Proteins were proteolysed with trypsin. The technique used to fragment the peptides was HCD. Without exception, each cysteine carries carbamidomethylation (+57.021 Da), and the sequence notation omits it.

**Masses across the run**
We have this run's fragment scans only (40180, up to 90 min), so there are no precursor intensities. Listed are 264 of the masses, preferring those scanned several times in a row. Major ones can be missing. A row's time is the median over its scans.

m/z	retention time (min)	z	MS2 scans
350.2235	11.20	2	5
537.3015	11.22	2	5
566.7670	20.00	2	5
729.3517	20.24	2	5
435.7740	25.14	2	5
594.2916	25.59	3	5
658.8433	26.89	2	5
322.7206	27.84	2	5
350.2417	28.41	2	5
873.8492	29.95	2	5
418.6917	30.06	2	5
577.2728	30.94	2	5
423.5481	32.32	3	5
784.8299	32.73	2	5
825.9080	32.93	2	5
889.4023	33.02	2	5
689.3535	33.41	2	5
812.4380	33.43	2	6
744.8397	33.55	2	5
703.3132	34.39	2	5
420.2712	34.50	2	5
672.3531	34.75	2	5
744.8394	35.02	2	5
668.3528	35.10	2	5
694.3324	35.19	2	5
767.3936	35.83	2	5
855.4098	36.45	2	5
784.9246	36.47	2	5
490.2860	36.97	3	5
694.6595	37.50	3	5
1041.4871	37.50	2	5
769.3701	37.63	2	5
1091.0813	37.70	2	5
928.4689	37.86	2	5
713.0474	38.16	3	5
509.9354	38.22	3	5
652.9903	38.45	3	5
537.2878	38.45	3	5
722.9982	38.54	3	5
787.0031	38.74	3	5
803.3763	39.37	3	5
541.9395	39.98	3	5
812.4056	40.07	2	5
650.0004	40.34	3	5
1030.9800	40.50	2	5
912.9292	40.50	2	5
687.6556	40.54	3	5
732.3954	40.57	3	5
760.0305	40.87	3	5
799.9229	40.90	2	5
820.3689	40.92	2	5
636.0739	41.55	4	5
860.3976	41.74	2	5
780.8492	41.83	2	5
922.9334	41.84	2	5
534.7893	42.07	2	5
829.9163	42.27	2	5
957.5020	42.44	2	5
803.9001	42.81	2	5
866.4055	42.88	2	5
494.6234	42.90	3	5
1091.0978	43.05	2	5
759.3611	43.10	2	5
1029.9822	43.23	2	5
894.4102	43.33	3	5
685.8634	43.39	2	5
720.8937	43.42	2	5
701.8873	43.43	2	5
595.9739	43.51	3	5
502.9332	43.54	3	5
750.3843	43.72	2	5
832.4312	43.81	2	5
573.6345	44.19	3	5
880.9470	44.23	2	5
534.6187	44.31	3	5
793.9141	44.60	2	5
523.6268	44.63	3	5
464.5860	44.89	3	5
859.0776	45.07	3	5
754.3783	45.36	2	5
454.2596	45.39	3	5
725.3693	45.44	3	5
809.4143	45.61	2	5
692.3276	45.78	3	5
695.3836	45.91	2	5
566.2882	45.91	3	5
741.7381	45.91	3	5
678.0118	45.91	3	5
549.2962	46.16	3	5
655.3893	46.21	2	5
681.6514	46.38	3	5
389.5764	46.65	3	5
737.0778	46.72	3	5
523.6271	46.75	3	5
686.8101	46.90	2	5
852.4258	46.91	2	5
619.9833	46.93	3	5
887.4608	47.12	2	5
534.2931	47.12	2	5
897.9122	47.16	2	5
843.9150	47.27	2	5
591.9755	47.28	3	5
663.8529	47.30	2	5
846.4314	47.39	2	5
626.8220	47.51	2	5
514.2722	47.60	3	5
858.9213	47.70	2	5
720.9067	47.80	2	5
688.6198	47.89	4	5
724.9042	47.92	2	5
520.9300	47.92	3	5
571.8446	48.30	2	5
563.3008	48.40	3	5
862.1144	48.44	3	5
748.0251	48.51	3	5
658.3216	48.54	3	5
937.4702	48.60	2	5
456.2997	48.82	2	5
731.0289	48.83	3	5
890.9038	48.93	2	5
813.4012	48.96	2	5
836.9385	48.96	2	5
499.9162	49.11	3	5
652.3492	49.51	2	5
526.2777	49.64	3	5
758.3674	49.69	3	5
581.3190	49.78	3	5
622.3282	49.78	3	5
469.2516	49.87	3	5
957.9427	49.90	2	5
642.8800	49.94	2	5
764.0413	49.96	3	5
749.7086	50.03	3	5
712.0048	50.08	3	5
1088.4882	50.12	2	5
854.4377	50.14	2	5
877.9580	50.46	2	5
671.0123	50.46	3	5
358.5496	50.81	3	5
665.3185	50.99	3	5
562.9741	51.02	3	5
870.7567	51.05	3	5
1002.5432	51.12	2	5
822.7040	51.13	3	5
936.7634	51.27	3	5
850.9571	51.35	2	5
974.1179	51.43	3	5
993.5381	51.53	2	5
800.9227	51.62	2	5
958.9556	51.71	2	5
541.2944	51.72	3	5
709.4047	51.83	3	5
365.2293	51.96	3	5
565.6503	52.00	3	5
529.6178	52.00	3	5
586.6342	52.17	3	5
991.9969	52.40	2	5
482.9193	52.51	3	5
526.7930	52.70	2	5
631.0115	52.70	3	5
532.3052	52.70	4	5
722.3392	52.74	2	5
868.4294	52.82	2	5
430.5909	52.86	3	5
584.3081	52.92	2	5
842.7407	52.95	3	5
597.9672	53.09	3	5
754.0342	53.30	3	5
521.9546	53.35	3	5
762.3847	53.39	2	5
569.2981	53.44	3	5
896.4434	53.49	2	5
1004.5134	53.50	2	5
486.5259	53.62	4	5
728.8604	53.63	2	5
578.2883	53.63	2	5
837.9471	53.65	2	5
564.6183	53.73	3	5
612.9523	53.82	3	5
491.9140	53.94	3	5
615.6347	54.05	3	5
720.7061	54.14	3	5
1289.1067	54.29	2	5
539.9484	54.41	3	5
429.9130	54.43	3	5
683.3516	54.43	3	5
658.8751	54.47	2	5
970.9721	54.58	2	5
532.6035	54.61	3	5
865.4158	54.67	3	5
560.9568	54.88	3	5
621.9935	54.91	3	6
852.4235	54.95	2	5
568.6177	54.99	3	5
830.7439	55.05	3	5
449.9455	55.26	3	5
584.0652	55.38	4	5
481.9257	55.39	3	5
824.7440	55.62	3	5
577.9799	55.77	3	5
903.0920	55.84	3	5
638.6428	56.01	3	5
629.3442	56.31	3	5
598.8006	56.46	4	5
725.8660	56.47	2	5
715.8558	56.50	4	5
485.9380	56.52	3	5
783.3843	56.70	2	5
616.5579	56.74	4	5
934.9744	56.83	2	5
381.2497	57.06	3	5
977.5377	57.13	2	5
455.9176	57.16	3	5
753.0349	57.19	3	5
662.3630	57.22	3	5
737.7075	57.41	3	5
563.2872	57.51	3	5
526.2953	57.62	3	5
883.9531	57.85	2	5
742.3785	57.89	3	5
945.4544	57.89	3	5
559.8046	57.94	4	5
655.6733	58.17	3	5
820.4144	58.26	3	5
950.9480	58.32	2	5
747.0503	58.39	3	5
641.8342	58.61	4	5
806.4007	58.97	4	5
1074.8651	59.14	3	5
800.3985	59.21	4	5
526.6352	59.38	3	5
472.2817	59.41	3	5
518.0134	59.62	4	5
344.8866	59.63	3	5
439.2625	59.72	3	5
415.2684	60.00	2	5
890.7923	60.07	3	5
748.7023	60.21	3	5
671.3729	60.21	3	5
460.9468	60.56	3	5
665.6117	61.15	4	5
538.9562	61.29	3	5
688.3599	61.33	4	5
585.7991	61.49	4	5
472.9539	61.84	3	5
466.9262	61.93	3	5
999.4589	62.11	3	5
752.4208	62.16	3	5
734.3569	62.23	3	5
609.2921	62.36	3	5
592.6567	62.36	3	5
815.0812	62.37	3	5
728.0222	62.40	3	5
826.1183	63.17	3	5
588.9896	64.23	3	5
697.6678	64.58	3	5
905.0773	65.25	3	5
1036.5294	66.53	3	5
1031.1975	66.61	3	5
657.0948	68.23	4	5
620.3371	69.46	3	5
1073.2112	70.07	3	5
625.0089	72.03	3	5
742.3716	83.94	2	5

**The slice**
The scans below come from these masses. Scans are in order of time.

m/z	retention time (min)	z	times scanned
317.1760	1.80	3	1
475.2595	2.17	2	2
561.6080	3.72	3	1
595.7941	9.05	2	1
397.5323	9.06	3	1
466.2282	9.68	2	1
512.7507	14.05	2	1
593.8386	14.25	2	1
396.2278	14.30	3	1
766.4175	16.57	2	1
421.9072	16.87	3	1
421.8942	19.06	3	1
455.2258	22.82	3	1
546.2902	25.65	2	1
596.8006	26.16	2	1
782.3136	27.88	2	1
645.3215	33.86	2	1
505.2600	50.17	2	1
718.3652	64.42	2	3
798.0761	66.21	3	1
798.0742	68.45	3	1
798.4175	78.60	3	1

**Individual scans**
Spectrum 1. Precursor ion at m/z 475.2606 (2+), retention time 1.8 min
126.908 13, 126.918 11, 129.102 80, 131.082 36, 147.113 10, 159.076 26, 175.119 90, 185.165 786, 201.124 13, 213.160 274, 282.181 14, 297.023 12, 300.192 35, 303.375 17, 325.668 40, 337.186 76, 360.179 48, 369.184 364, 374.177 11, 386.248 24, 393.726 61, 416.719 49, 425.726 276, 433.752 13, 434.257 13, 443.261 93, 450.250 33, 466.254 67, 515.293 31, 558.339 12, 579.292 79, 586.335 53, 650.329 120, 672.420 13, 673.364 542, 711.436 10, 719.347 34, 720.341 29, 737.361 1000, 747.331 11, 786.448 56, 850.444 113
Peptide candidates:
* VLSAEM[Oxidation]KR, confident, 99%
Assigned peaks: 131.082 -> int SA-CO, 159.076 -> int SA, 175.119 -> y1, 185.165 -> a2, 201.124 -> int LS, 213.160 -> b2, 282.181 -> b3-H2O, 300.192 -> b3, 325.668 -> y5^2, 337.186 -> y6-CH4SO^2, 360.179 -> y6-H2O^2, 369.184 -> y6^2, 386.248 -> y3-CH4SO, 393.726 -> y7-CH4SO^2, 416.719 -> y7-H2O^2, 425.726 -> y7^2, 443.261 -> precursor-CH4SO^2, 450.250 -> y3, 466.254 -> precursor-H2O^2, 515.293 -> y4-CH4SO, 579.292 -> y4, 650.329 -> y5, 673.364 -> y6-CH4SO, 719.347 -> y6-H2O, 737.361 -> y6, 786.448 -> y7-CH4SO, 850.444 -> y7

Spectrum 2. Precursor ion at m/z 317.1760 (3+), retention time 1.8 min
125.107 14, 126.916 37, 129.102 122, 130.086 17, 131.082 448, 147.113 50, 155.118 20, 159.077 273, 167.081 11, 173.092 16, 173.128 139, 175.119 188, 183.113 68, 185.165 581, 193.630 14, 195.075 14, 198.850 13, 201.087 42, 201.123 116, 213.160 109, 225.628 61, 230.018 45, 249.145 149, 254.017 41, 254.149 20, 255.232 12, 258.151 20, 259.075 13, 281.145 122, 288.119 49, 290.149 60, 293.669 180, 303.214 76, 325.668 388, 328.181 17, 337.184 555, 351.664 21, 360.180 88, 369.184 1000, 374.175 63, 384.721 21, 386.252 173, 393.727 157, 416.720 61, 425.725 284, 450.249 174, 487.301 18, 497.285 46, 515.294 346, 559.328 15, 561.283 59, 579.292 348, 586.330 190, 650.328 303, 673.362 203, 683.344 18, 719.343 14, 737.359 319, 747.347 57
Same neutral mass as scan 1, at another charge and at about the same time. Recurring here: scan 1's y1, y3, y4, y5, y5^2, y6, y6^2 and y7^2.
Peptide candidates:
* VLSAEM[Oxidation]KR, confident, 99%
Assigned peaks: 131.082 -> int SA-CO, 159.077 -> int SA, 173.092 -> int AE-CO, 173.128 -> int LS-CO, 175.119 -> y1, 183.113 -> int LS-H2O, 185.165 -> a2, 193.630 -> y3-CH4SO^2, 201.087 -> int AE, 201.123 -> int LS, 213.160 -> b2, 225.628 -> y3^2, 258.151 -> y4-CH4SO^2, 281.145 -> y4-H2O^2, 288.119 -> int SAE, 290.149 -> y4^2, 293.669 -> y5-CH4SO^2, 303.214 -> y2, 325.668 -> y5^2, 337.184 -> y6-CH4SO^2, 360.180 -> y6-H2O^2, 369.184 -> y6^2, 386.252 -> y3-CH4SO, 393.727 -> y7-CH4SO^2, 416.720 -> y7-H2O^2, 425.725 -> y7^2, 450.249 -> y3, 515.294 -> y4-CH4SO, 561.283 -> y4-H2O, 579.292 -> y4, 586.330 -> y5-CH4SO, 650.328 -> y5, 673.362 -> y6-CH4SO, 719.343 -> y6-H2O, 737.359 -> y6

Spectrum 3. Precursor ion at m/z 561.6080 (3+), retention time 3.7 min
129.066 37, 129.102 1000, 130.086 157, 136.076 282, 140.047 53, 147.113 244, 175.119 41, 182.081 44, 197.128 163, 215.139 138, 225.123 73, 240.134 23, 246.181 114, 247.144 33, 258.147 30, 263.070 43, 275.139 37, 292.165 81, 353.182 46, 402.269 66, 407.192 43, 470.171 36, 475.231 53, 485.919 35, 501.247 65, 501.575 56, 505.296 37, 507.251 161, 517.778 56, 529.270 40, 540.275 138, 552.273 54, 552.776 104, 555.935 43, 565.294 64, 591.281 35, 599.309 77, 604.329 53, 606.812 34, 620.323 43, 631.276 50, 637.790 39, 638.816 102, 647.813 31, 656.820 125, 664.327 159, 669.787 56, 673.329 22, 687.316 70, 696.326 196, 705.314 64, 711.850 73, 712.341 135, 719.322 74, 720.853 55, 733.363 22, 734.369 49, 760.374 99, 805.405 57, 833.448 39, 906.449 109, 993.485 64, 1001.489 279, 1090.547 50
Peptide candidates:
* YKDM[Oxidation]KPGNESDGVVK, confident, 99%
Assigned peaks: 129.102 -> y1-H2O, 130.086 -> y1-NH3, 136.076 -> imm(Y), 147.113 -> y1, 246.181 -> y2, 275.139 -> b2-NH3, 292.165 -> b2, 402.269 -> y4, 407.192 -> b3, 501.247 -> y10^2, 507.251 -> y14^3, 540.275 -> precursor-CH4SO^3, 555.935 -> precursor-NH3^3, 565.294 -> y11^2, 604.329 -> y6, 606.812 -> y12-CH4SO^2, 638.816 -> y12^2, 664.327 -> y13-CH4SO^2, 669.787 -> b12^2, 687.316 -> y13-H2O^2, 696.326 -> y13^2, 719.322 -> b13^2, 760.374 -> y14^2, 1001.489 -> y10

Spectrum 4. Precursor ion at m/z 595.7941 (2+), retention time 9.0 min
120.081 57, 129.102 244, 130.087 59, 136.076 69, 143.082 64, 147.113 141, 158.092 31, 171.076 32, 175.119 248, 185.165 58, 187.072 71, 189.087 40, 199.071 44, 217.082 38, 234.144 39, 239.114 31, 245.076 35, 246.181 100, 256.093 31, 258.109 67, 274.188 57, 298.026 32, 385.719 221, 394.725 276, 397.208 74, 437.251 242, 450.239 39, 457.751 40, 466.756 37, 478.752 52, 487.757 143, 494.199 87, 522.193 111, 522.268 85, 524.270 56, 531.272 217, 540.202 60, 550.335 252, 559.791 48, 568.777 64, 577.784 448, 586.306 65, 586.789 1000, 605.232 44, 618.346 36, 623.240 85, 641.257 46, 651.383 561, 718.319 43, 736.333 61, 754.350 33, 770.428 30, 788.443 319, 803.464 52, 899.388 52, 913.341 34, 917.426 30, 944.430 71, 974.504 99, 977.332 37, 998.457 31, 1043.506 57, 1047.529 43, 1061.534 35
Peptide candidates:
* ESGEHTIYVR, confident, 99%
Assigned peaks: 136.076 -> imm(Y), 158.092 -> y1-NH3, 175.119 -> y1, 187.072 -> int GE, 189.087 -> a2, 199.071 -> b2-H2O, 217.082 -> b2, 239.114 -> int HT, 256.093 -> b3-H2O, 274.188 -> y2, 385.719 -> y6-H2O^2, 394.725 -> y6^2, 437.251 -> y3, 450.239 -> y7-H2O^2, 478.752 -> y8-H2O^2, 487.757 -> y8^2, 522.193 -> b5-H2O, 522.268 -> y9-H2O^2, 531.272 -> y9^2, 540.202 -> b5, 550.335 -> y4, 586.789 -> precursor-H2O^2, 623.240 -> b6-H2O, 641.257 -> b6, 651.383 -> y5, 736.333 -> b7-H2O, 770.428 -> y6-H2O, 788.443 -> y6, 899.388 -> b8-H2O, 974.504 -> y8, 998.457 -> b9-H2O, 1061.534 -> y9

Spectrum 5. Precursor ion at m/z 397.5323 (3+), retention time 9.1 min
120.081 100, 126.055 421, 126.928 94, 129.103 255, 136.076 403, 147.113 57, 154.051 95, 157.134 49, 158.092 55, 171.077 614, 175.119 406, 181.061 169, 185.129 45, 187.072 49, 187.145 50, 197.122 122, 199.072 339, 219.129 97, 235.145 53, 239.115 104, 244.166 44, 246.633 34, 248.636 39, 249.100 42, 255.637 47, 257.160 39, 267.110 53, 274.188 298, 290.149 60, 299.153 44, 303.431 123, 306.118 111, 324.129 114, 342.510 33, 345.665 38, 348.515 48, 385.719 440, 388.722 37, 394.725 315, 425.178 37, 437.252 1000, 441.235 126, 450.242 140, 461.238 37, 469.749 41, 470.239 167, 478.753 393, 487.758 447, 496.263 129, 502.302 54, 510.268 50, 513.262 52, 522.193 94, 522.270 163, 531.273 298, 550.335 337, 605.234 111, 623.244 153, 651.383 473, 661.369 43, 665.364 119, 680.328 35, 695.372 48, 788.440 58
The same neutral mass as scan 4, in a different charge state and at about the same time. The peaks in common include scan 4's y2, y3, y4, y5, y6, y6^2, y8^2 and y9^2.
Peptide candidates:
* ESGEHTIYVR, confident, 99%
Assigned peaks: 136.076 -> imm(Y), 158.092 -> y1-NH3, 175.119 -> y1, 187.072 -> int GE, 199.072 -> b2-H2O, 219.129 -> y3^2, 239.115 -> int HT, 249.100 -> int EH-H2O, 257.160 -> y2-NH3, 267.110 -> int EH, 274.188 -> y2, 306.118 -> int GEH-H2O, 324.129 -> int GEH, 385.719 -> y6-H2O^2, 394.725 -> y6^2, 425.178 -> int GEHT, 437.252 -> y3, 450.242 -> y7-H2O^2, 478.753 -> y8-H2O^2, 487.758 -> y8^2, 522.193 -> b5-H2O, 522.270 -> y9-H2O^2, 531.273 -> y9^2, 550.335 -> y4, 623.244 -> b6-H2O, 651.383 -> y5, 788.440 -> y6

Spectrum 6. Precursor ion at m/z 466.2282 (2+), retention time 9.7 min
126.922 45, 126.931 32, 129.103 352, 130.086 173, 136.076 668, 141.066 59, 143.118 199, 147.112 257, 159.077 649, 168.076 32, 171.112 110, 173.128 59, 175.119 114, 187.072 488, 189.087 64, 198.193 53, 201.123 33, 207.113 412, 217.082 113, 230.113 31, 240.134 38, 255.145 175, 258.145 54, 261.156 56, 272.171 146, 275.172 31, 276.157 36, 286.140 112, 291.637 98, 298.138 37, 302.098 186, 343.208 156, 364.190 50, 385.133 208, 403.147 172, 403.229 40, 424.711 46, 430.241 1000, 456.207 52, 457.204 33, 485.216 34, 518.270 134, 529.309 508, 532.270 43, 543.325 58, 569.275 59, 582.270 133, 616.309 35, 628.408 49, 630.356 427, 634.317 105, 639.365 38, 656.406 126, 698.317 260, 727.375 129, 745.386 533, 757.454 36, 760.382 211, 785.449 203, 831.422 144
Peptide candidates:
* DADTVSAPR, confident, 99%
Assigned peaks: 159.077 -> a2, 173.128 -> int TV-CO, 175.119 -> y1, 187.072 -> b2, 189.087 -> int DT-CO, 201.123 -> int TV, 207.113 -> y4-NH3^2, 217.082 -> int DT, 240.134 -> int VSA-H2O, 255.145 -> y2-NH3, 258.145 -> int VSA, 272.171 -> y2, 302.098 -> b3, 343.208 -> y3, 364.190 -> y7-H2O^2, 385.133 -> b4-H2O, 403.147 -> b4, 430.241 -> y4, 529.309 -> y5, 630.356 -> y6, 727.375 -> y7-H2O, 745.386 -> y7

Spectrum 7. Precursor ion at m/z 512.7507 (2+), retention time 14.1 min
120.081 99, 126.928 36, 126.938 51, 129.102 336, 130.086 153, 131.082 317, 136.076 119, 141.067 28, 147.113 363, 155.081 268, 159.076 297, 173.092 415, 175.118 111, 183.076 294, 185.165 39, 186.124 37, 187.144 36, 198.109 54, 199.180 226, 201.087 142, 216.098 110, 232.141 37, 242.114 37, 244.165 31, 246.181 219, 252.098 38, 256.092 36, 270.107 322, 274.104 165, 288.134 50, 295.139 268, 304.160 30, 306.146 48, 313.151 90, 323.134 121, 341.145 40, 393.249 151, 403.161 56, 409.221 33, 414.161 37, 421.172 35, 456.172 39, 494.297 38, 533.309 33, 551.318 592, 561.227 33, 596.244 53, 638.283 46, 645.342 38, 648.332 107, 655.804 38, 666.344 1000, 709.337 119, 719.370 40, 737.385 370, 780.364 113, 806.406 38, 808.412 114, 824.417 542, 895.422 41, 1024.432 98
Peptide candidates:
* EASADGTFVK, confident, 99%
Assigned peaks: 120.081 -> imm(F), 129.102 -> y1-H2O, 130.086 -> y1-NH3, 131.082 -> int AS-CO, 141.067 -> int AS-H2O, 147.113 -> y1, 159.076 -> int AS, 173.092 -> a2, 183.076 -> b2-H2O, 201.087 -> b2, 246.181 -> y2, 256.092 -> int SAD-H2O, 270.107 -> b3-H2O, 274.104 -> int SAD, 288.134 -> int GTF-H2O, 306.146 -> int GTF, 341.145 -> b4-H2O, 393.249 -> y3, 421.172 -> int DGTF, 456.172 -> b5-H2O, 494.297 -> y4, 533.309 -> y5-H2O, 551.318 -> y5, 648.332 -> y6-H2O, 666.344 -> y6, 719.370 -> y7-H2O, 737.385 -> y7, 806.406 -> y8-H2O, 824.417 -> y8

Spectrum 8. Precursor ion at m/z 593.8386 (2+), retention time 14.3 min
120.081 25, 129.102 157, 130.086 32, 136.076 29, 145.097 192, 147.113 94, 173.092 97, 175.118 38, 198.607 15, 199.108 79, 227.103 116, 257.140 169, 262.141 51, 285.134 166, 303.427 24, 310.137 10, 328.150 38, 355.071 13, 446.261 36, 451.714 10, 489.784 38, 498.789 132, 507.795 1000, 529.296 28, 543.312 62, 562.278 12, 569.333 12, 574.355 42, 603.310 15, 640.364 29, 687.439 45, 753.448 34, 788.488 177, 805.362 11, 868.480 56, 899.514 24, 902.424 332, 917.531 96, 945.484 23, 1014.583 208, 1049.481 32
Peptide candidates:
* TAPETLKAIDK, confident, 99%
Assigned peaks: 129.102 -> y1-H2O, 130.086 -> y1-NH3, 145.097 -> a2, 147.113 -> y1, 173.092 -> b2, 199.108 -> int PE-CO, 227.103 -> int PE, 262.141 -> y2, 328.150 -> int PET, 446.261 -> y4, 498.789 -> y9-H2O^2, 507.795 -> y9^2, 543.312 -> y10^2, 569.333 -> int PETLK, 574.355 -> y5, 640.364 -> int PETLKA, 687.439 -> y6, 788.488 -> y7, 899.514 -> y8-H2O, 917.531 -> y8, 1014.583 -> y9

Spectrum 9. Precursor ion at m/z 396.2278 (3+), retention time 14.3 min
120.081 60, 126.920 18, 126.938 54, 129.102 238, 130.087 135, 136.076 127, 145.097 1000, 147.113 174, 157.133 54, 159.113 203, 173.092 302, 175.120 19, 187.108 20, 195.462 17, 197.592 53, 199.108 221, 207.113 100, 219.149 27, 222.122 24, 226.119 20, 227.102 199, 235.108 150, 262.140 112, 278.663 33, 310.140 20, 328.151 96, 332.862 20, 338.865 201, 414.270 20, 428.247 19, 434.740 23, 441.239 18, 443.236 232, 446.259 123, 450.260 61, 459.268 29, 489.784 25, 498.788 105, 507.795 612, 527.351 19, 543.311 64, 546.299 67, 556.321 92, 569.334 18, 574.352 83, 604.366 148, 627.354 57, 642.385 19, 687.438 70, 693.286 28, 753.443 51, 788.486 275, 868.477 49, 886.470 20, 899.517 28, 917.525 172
The same neutral mass as scan 8, in a different charge state and at about the same time. The peaks in common include scan 8's y2, y4, y5, y6, y7, y8, y9^2 and y10^2.
Peptide candidates:
* TAPETLKAIDK, confident, 99%
Assigned peaks: 129.102 -> y1-H2O, 130.087 -> y1-NH3, 145.097 -> a2, 147.113 -> y1, 173.092 -> b2, 199.108 -> int PE-CO, 227.102 -> int PE, 262.140 -> y2, 310.140 -> int PET-H2O, 328.151 -> int PET, 338.865 -> y9^3, 414.270 -> int TLKA, 428.247 -> y4-H2O, 446.259 -> y4, 450.260 -> y8-H2O^2, 459.268 -> y8^2, 498.788 -> y9-H2O^2, 507.795 -> y9^2, 543.311 -> y10^2, 574.352 -> y5, 687.438 -> y6, 788.486 -> y7, 899.517 -> y8-H2O, 917.525 -> y8

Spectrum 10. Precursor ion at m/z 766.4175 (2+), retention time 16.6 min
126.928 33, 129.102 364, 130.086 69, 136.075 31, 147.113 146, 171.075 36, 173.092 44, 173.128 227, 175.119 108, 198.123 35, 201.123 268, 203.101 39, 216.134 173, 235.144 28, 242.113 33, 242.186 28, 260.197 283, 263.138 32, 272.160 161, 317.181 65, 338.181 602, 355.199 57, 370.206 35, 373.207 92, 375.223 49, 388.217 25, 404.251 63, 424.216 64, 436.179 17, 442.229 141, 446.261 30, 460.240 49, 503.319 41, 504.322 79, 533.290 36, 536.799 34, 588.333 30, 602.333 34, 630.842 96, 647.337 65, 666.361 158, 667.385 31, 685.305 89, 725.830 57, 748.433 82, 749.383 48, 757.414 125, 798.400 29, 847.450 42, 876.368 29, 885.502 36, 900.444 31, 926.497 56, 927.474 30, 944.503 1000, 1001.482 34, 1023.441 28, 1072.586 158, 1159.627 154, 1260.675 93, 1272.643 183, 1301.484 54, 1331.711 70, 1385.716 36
Peptide candidates:
* SLATSKPTVNSADLK, confident, 99%
Assigned peaks: 129.102 -> y1-H2O, 130.086 -> y1-NH3, 147.113 -> y1, 173.092 -> int AT, 173.128 -> a2, 198.123 -> int SK-H2O, 201.123 -> b2, 216.134 -> int SK, 242.186 -> y2-H2O, 260.197 -> y2, 272.160 -> b3, 317.181 -> int TSK, 355.199 -> b4-H2O, 373.207 -> b4, 375.223 -> y3, 388.217 -> int ATSK, 442.229 -> b5-H2O, 446.261 -> y4, 460.240 -> b5, 533.290 -> y5, 536.799 -> y10^2, 588.333 -> b6, 630.842 -> y12^2, 647.337 -> y6, 666.361 -> y13^2, 757.414 -> precursor-H2O^2, 847.450 -> y8, 885.502 -> b9, 926.497 -> y9-H2O, 927.474 -> y9-NH3, 944.503 -> y9, 1159.627 -> y11, 1260.675 -> y12, 1272.643 -> b13, 1331.711 -> y13, 1385.716 -> b14

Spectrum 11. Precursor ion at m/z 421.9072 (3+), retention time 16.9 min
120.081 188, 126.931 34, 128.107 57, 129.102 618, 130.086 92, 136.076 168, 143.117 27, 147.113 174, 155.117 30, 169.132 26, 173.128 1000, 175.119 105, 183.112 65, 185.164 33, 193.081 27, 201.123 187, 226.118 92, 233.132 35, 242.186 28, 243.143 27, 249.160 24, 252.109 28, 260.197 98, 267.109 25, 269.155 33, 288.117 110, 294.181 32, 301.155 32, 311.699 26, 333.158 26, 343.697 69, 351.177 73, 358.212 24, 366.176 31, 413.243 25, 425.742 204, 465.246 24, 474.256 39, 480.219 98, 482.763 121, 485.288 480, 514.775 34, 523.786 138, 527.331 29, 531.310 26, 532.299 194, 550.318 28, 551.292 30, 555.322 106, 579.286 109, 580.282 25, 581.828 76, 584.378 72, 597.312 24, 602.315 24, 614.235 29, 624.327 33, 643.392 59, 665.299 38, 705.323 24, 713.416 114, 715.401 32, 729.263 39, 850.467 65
Peptide candidates:
* TVVNHEVPQLK, confident, 99%
Assigned peaks: 129.102 -> y1-H2O, 130.086 -> y1-NH3, 147.113 -> y1, 173.128 -> a2, 183.112 -> b2-H2O, 201.123 -> b2, 226.118 -> int PQ, 242.186 -> y2-H2O, 252.109 -> int NH, 260.197 -> y2, 267.109 -> int HE, 351.177 -> int VNH, 366.176 -> int HEV, 425.742 -> y7^2, 474.256 -> y8-NH3^2, 480.219 -> int VNHE, 482.763 -> y8^2, 523.786 -> y9-NH3^2, 532.299 -> y9^2, 551.292 -> b5, 581.828 -> y10^2, 584.378 -> y5, 713.416 -> y6, 850.467 -> y7

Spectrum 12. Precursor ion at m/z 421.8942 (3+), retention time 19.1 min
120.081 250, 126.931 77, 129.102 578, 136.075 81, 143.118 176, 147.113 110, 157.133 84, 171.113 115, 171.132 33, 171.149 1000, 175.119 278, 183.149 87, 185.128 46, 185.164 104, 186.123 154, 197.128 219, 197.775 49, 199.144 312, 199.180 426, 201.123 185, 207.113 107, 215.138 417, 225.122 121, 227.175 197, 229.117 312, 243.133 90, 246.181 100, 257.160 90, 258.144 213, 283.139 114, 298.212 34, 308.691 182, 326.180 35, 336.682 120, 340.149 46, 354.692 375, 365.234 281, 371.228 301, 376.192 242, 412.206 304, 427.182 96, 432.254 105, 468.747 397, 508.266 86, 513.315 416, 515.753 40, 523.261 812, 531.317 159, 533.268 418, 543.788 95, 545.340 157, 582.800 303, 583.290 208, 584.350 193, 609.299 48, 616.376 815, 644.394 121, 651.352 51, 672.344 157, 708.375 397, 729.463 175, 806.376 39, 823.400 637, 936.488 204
Peptide candidates:
* VVELDGKFSNR, confident, 99%
Assigned peaks: 120.081 -> imm(F), 171.149 -> a2, 175.119 -> y1, 186.123 -> int GK, 199.144 -> b2, 201.123 -> int VE-CO, 215.138 -> int EL-CO, 225.122 -> int EL-H2O, 229.117 -> int VE, 243.133 -> int EL, 326.180 -> y5^2, 354.692 -> y6^2, 376.192 -> y3, 412.206 -> y7^2, 468.747 -> y8^2, 523.261 -> y4, 533.268 -> y9^2, 582.800 -> y10^2, 651.352 -> y5, 708.375 -> y6, 806.376 -> y7-NH3, 823.400 -> y7, 936.488 -> y8

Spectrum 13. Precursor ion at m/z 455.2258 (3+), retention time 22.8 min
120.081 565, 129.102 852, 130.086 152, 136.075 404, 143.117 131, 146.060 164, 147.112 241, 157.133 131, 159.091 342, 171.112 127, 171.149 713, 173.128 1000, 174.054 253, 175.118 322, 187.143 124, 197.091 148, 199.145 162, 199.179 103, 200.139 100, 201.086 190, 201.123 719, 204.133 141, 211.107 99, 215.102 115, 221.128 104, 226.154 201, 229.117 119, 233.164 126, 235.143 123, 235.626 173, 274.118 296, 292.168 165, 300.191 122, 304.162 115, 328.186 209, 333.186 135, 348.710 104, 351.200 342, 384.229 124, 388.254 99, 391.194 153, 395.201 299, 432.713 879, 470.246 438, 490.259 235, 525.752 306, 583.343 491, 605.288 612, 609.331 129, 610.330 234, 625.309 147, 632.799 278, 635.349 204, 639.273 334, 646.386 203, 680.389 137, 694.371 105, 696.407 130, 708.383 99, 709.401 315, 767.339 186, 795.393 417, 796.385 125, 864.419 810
Peptide candidates:
* VVDWPKEDYGR, confident, 99%
Assigned peaks: 136.075 -> imm(Y), 159.091 -> imm(W), 171.149 -> a2, 175.118 -> y1, 199.145 -> b2, 395.201 -> y3, 432.713 -> y7^2, 525.752 -> y8^2, 632.799 -> y10^2, 639.273 -> y5, 864.419 -> y7

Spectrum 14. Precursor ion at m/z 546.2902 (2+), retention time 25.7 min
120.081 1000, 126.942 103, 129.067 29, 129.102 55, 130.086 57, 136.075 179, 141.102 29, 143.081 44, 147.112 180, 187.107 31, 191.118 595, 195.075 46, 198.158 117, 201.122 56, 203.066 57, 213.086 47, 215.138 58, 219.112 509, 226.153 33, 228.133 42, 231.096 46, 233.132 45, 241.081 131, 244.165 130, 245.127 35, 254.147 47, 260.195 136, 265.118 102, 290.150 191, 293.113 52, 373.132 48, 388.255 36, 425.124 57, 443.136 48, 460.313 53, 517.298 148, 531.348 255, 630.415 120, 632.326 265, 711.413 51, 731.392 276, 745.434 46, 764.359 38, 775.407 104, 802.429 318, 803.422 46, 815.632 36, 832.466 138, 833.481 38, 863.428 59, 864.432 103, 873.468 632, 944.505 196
Peptide candidates:
* FAAAVDEQLK, confident, 99%
Assigned peaks: 120.081 -> imm(F), 129.102 -> y1-H2O, 130.086 -> y1-NH3, 143.081 -> int AA, 147.112 -> y1, 191.118 -> a2, 219.112 -> b2, 260.195 -> y2, 290.150 -> b3, 388.255 -> y3, 517.298 -> y4, 632.326 -> y5, 731.392 -> y6, 802.429 -> y7, 873.468 -> y8, 944.505 -> y9

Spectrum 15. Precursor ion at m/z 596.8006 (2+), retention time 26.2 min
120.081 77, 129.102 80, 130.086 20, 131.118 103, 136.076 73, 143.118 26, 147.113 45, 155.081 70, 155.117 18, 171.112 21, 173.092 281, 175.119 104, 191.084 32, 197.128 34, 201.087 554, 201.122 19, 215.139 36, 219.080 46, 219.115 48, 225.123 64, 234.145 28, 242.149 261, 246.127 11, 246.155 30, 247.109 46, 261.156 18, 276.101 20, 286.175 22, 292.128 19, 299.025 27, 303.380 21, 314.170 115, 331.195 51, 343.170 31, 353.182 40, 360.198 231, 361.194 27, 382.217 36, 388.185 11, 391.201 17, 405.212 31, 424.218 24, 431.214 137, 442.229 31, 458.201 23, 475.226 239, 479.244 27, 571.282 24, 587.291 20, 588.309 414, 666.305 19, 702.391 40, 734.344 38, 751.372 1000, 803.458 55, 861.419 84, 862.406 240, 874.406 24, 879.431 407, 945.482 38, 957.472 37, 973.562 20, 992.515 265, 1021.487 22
Peptide candidates:
* AELQYLDNAR, confident, 99%
Assigned peaks: 136.076 -> imm(Y), 173.092 -> a2, 175.119 -> y1, 201.087 -> b2, 242.149 -> int LQ, 246.155 -> y2, 286.175 -> a3, 292.128 -> int QY, 314.170 -> b3, 343.170 -> y3-NH3, 360.198 -> y3, 405.212 -> int LQY, 424.218 -> b4-H2O, 431.214 -> y7-H2O^2, 442.229 -> b4, 458.201 -> y4-NH3, 475.226 -> y4, 571.282 -> y5-NH3, 588.309 -> y5, 734.344 -> y6-NH3, 751.372 -> y6, 861.419 -> y7-H2O, 862.406 -> y7-NH3, 879.431 -> y7, 992.515 -> y8

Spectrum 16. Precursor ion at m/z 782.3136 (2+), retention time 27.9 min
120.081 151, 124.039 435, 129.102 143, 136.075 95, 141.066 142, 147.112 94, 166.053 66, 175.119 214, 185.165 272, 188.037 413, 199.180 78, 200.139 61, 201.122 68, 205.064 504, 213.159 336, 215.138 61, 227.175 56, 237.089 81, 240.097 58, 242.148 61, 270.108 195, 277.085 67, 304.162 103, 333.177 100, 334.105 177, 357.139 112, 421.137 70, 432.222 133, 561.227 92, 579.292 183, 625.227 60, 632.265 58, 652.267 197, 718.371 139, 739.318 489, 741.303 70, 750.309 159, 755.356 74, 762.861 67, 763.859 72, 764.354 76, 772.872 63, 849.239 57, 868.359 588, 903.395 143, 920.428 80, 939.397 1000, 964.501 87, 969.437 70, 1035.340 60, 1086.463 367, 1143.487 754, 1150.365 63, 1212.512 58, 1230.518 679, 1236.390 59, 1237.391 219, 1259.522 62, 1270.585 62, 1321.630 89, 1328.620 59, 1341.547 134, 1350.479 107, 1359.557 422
Peptide candidates:
* GM[Oxidation]ESGFAECFQER, confident, 99%
Assigned peaks: 120.081 -> imm(F), 141.066 -> b2-CH4SO, 175.119 -> y1, 205.064 -> b2, 270.108 -> b3-CH4SO, 277.085 -> int M[Oxidation]E, 304.162 -> y2, 334.105 -> b3, 357.139 -> b4-CH4SO, 421.137 -> b4, 432.222 -> y3, 561.227 -> b6-CH4SO, 579.292 -> y4, 625.227 -> b6, 632.265 -> b7-CH4SO, 739.318 -> y5, 750.309 -> precursor-CH4SO^2, 868.359 -> y6, 939.397 -> y7, 1086.463 -> y8, 1143.487 -> y9, 1212.512 -> y10-H2O, 1230.518 -> y10, 1341.547 -> y11-H2O, 1359.557 -> y11

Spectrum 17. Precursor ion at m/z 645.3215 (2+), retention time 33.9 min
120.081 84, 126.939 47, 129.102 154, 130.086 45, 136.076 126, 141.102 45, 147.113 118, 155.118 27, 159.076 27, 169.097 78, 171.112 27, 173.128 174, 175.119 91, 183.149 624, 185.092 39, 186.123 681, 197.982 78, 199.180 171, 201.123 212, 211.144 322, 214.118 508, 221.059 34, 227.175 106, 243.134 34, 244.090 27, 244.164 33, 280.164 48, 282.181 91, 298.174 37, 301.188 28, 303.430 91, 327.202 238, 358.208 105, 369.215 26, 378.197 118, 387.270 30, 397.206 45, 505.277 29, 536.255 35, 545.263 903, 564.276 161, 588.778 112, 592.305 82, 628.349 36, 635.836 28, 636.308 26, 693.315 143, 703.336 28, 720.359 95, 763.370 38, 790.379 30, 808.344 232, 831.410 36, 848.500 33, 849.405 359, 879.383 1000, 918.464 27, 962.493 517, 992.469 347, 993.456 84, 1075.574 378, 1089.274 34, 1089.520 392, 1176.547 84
Peptide candidates:
* ISPLADEWGSSK, confident, 99%
Assigned peaks: 129.102 -> y1-H2O, 130.086 -> y1-NH3, 147.113 -> y1, 173.128 -> a2, 183.149 -> int PL-CO, 185.092 -> int SP, 201.123 -> b2, 211.144 -> int PL, 280.164 -> b3-H2O, 282.181 -> int PLA, 298.174 -> b3, 369.215 -> int SPLA, 378.197 -> y4, 397.206 -> int PLAD, 536.255 -> y10-H2O^2, 545.263 -> y10^2, 564.276 -> y5, 588.778 -> y11^2, 636.308 -> precursor-H2O^2, 693.315 -> y6, 808.344 -> y7, 879.383 -> y8, 992.469 -> y9, 1089.520 -> y10, 1176.547 -> y11
Looks chimeric with: NVIIEQSFGGPK [z=2] - 214.118 -> b2, 244.164 -> y2, 301.188 -> y3, 327.202 -> b3, 358.208 -> y4, 505.277 -> y5, 592.305 -> y6, 849.405 -> y8, 962.493 -> y9, 1075.574 -> y10

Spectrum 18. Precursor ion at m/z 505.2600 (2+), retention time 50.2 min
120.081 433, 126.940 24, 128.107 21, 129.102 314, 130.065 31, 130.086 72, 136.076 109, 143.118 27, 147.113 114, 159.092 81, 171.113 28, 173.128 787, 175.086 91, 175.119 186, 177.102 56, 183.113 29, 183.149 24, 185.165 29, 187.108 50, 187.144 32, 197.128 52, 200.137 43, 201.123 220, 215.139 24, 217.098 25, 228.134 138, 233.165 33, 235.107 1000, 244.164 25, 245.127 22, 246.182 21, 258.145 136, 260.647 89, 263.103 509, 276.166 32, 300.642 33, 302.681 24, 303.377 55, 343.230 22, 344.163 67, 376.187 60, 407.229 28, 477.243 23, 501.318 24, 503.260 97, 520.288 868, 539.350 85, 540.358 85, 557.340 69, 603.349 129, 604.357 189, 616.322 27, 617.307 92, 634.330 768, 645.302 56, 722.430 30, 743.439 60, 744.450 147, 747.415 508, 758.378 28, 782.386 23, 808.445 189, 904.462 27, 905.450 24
Peptide candidates:
* DFINPFTR, confident, 98%
Assigned peaks: 120.081 -> imm(F), 175.119 -> y1, 200.137 -> int IN-CO, 228.134 -> int IN, 235.107 -> a2, 245.127 -> int PF, 260.647 -> y4^2, 263.103 -> b2, 276.166 -> y2, 376.187 -> b3, 503.260 -> y4-NH3, 520.288 -> y4, 616.322 -> y5-H2O, 617.307 -> y5-NH3, 634.330 -> y5, 747.415 -> y6

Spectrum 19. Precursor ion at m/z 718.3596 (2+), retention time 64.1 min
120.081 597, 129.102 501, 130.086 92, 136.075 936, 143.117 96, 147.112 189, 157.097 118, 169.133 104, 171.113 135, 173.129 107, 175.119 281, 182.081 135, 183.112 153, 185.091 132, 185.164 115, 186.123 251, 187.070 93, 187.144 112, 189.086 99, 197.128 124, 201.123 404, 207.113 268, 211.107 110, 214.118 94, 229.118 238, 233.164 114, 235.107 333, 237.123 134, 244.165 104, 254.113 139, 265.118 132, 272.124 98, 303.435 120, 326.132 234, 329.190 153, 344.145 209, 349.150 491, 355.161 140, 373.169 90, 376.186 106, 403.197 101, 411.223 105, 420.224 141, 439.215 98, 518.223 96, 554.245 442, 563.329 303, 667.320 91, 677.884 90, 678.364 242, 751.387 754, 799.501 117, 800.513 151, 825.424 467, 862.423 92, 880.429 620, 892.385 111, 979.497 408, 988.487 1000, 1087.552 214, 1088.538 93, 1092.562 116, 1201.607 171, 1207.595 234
Peptide candidates:
* YANVYFDFLQR, fairly confident, 90%
Assigned peaks: 120.081 -> imm(F), 136.075 -> imm(Y), 175.119 -> y1, 207.113 -> a2, 235.107 -> b2, 349.150 -> b3, 376.186 -> int DFL, 563.329 -> y4, 825.424 -> y6, 988.487 -> y7, 1087.552 -> y8, 1201.607 -> y9

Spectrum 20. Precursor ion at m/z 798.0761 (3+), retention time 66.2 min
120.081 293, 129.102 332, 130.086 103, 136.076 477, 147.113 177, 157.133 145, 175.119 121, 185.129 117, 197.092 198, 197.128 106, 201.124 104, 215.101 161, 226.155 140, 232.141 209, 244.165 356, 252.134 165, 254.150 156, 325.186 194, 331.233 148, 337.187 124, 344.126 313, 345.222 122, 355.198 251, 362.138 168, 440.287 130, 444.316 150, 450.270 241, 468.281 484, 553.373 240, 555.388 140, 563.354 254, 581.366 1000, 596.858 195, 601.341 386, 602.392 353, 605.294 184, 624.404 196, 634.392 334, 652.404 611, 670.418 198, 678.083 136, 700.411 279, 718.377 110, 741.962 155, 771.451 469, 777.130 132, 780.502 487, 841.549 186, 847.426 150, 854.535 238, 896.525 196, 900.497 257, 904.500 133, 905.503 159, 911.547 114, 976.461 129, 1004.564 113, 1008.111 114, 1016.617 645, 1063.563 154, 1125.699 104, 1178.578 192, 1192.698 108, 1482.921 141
Peptide candidates:
* AIGSVDSKGVASAADYEAVNAALGR, fairly confident, 90%
Assigned peaks: 136.076 -> imm(Y), 157.133 -> a2, 175.119 -> y1, 185.129 -> b2, 232.141 -> y2, 345.222 -> y3, 601.341 -> y6, 700.411 -> y7, 771.451 -> y8, 900.497 -> y9, 1063.563 -> y10, 1178.578 -> y11

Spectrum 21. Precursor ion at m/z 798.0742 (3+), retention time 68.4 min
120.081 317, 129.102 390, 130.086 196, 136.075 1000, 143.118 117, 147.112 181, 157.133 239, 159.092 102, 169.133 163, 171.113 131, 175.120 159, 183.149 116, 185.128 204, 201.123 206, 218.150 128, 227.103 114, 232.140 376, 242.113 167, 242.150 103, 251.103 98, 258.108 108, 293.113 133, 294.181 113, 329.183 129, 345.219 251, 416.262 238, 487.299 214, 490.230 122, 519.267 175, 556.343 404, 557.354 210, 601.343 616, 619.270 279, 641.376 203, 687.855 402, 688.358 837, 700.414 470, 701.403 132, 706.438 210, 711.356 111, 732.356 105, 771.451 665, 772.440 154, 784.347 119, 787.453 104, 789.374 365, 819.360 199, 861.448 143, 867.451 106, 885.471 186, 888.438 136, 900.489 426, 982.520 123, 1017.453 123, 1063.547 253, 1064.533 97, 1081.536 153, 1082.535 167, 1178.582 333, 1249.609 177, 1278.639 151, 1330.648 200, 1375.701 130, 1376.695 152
Same precursor as scan 20, but 2 min later. Recurring here: that scan's y2, y3, y6, y7, y8, y9, y10 and y11.
Peptide candidates:
* AIGSVDSKGVASAADYEAVNAALGR, confident, 99%
Assigned peaks: 136.075 -> imm(Y), 157.133 -> a2, 175.120 -> y1, 185.128 -> b2, 232.140 -> y2, 242.150 -> b3, 258.108 -> int AAD, 329.183 -> b4, 345.219 -> y3, 416.262 -> y4, 487.299 -> y5, 601.343 -> y6, 700.414 -> y7, 771.451 -> y8, 900.489 -> y9, 1063.547 -> y10, 1178.582 -> y11, 1249.609 -> y12

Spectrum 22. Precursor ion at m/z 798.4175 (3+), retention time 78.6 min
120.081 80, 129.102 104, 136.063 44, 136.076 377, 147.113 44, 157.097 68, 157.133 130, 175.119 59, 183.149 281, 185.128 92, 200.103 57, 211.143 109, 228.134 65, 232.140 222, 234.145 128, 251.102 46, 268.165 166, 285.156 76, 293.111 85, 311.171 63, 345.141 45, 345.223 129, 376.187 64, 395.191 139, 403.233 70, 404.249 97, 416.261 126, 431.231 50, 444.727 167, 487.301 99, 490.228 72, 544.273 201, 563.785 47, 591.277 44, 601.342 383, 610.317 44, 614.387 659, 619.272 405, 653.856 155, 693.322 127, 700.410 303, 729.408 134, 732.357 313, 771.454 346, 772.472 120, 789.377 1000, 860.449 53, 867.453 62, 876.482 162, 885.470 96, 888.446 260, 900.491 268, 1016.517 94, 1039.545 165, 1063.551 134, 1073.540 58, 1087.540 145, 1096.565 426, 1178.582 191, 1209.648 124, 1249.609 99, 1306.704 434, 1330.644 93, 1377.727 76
Peptide candidates:
* AIGSVDSKGVASAADYEAVNAALGR at M+1, fairly confident, 90%
Assigned peaks: 136.076 -> imm(Y), 157.133 -> a2, 175.119 -> y1, 185.128 -> b2, 228.134 -> int GVA, 232.140 -> y2, 285.156 -> int AVN, 311.171 -> b4-H2O, 345.141 -> int SAAD, 345.223 -> y3, 416.261 -> y4, 487.301 -> y5, 601.342 -> y6, 700.410 -> y7, 771.454 -> y8, 900.491 -> y9, 1063.551 -> y10, 1178.582 -> y11, 1249.609 -> y12

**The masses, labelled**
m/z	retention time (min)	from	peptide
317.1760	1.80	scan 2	VLSAEM[Oxidation]KR
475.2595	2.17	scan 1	VLSAEM[Oxidation]KR
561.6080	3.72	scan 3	YKDM[Oxidation]KPGNESDGVVK
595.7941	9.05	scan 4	ESGEHTIYVR
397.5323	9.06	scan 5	ESGEHTIYVR
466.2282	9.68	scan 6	DADTVSAPR
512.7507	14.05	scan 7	EASADGTFVK
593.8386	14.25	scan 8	TAPETLKAIDK
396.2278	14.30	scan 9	TAPETLKAIDK
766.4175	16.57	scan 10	SLATSKPTVNSADLK
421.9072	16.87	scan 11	TVVNHEVPQLK
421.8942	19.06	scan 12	VVELDGKFSNR
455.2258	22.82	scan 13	VVDWPKEDYGR
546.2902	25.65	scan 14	FAAAVDEQLK
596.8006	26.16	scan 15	AELQYLDNAR
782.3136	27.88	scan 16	GM[Oxidation]ESGFAECFQER
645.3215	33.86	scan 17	ISPLADEWGSSK
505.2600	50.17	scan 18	DFINPFTR
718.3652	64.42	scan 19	YANVYFDFLQR
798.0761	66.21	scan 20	AIGSVDSKGVASAADYEAVNAALGR
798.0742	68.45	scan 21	AIGSVDSKGVASAADYEAVNAALGR
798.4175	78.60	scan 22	AIGSVDSKGVASAADYEAVNAALGR at M+1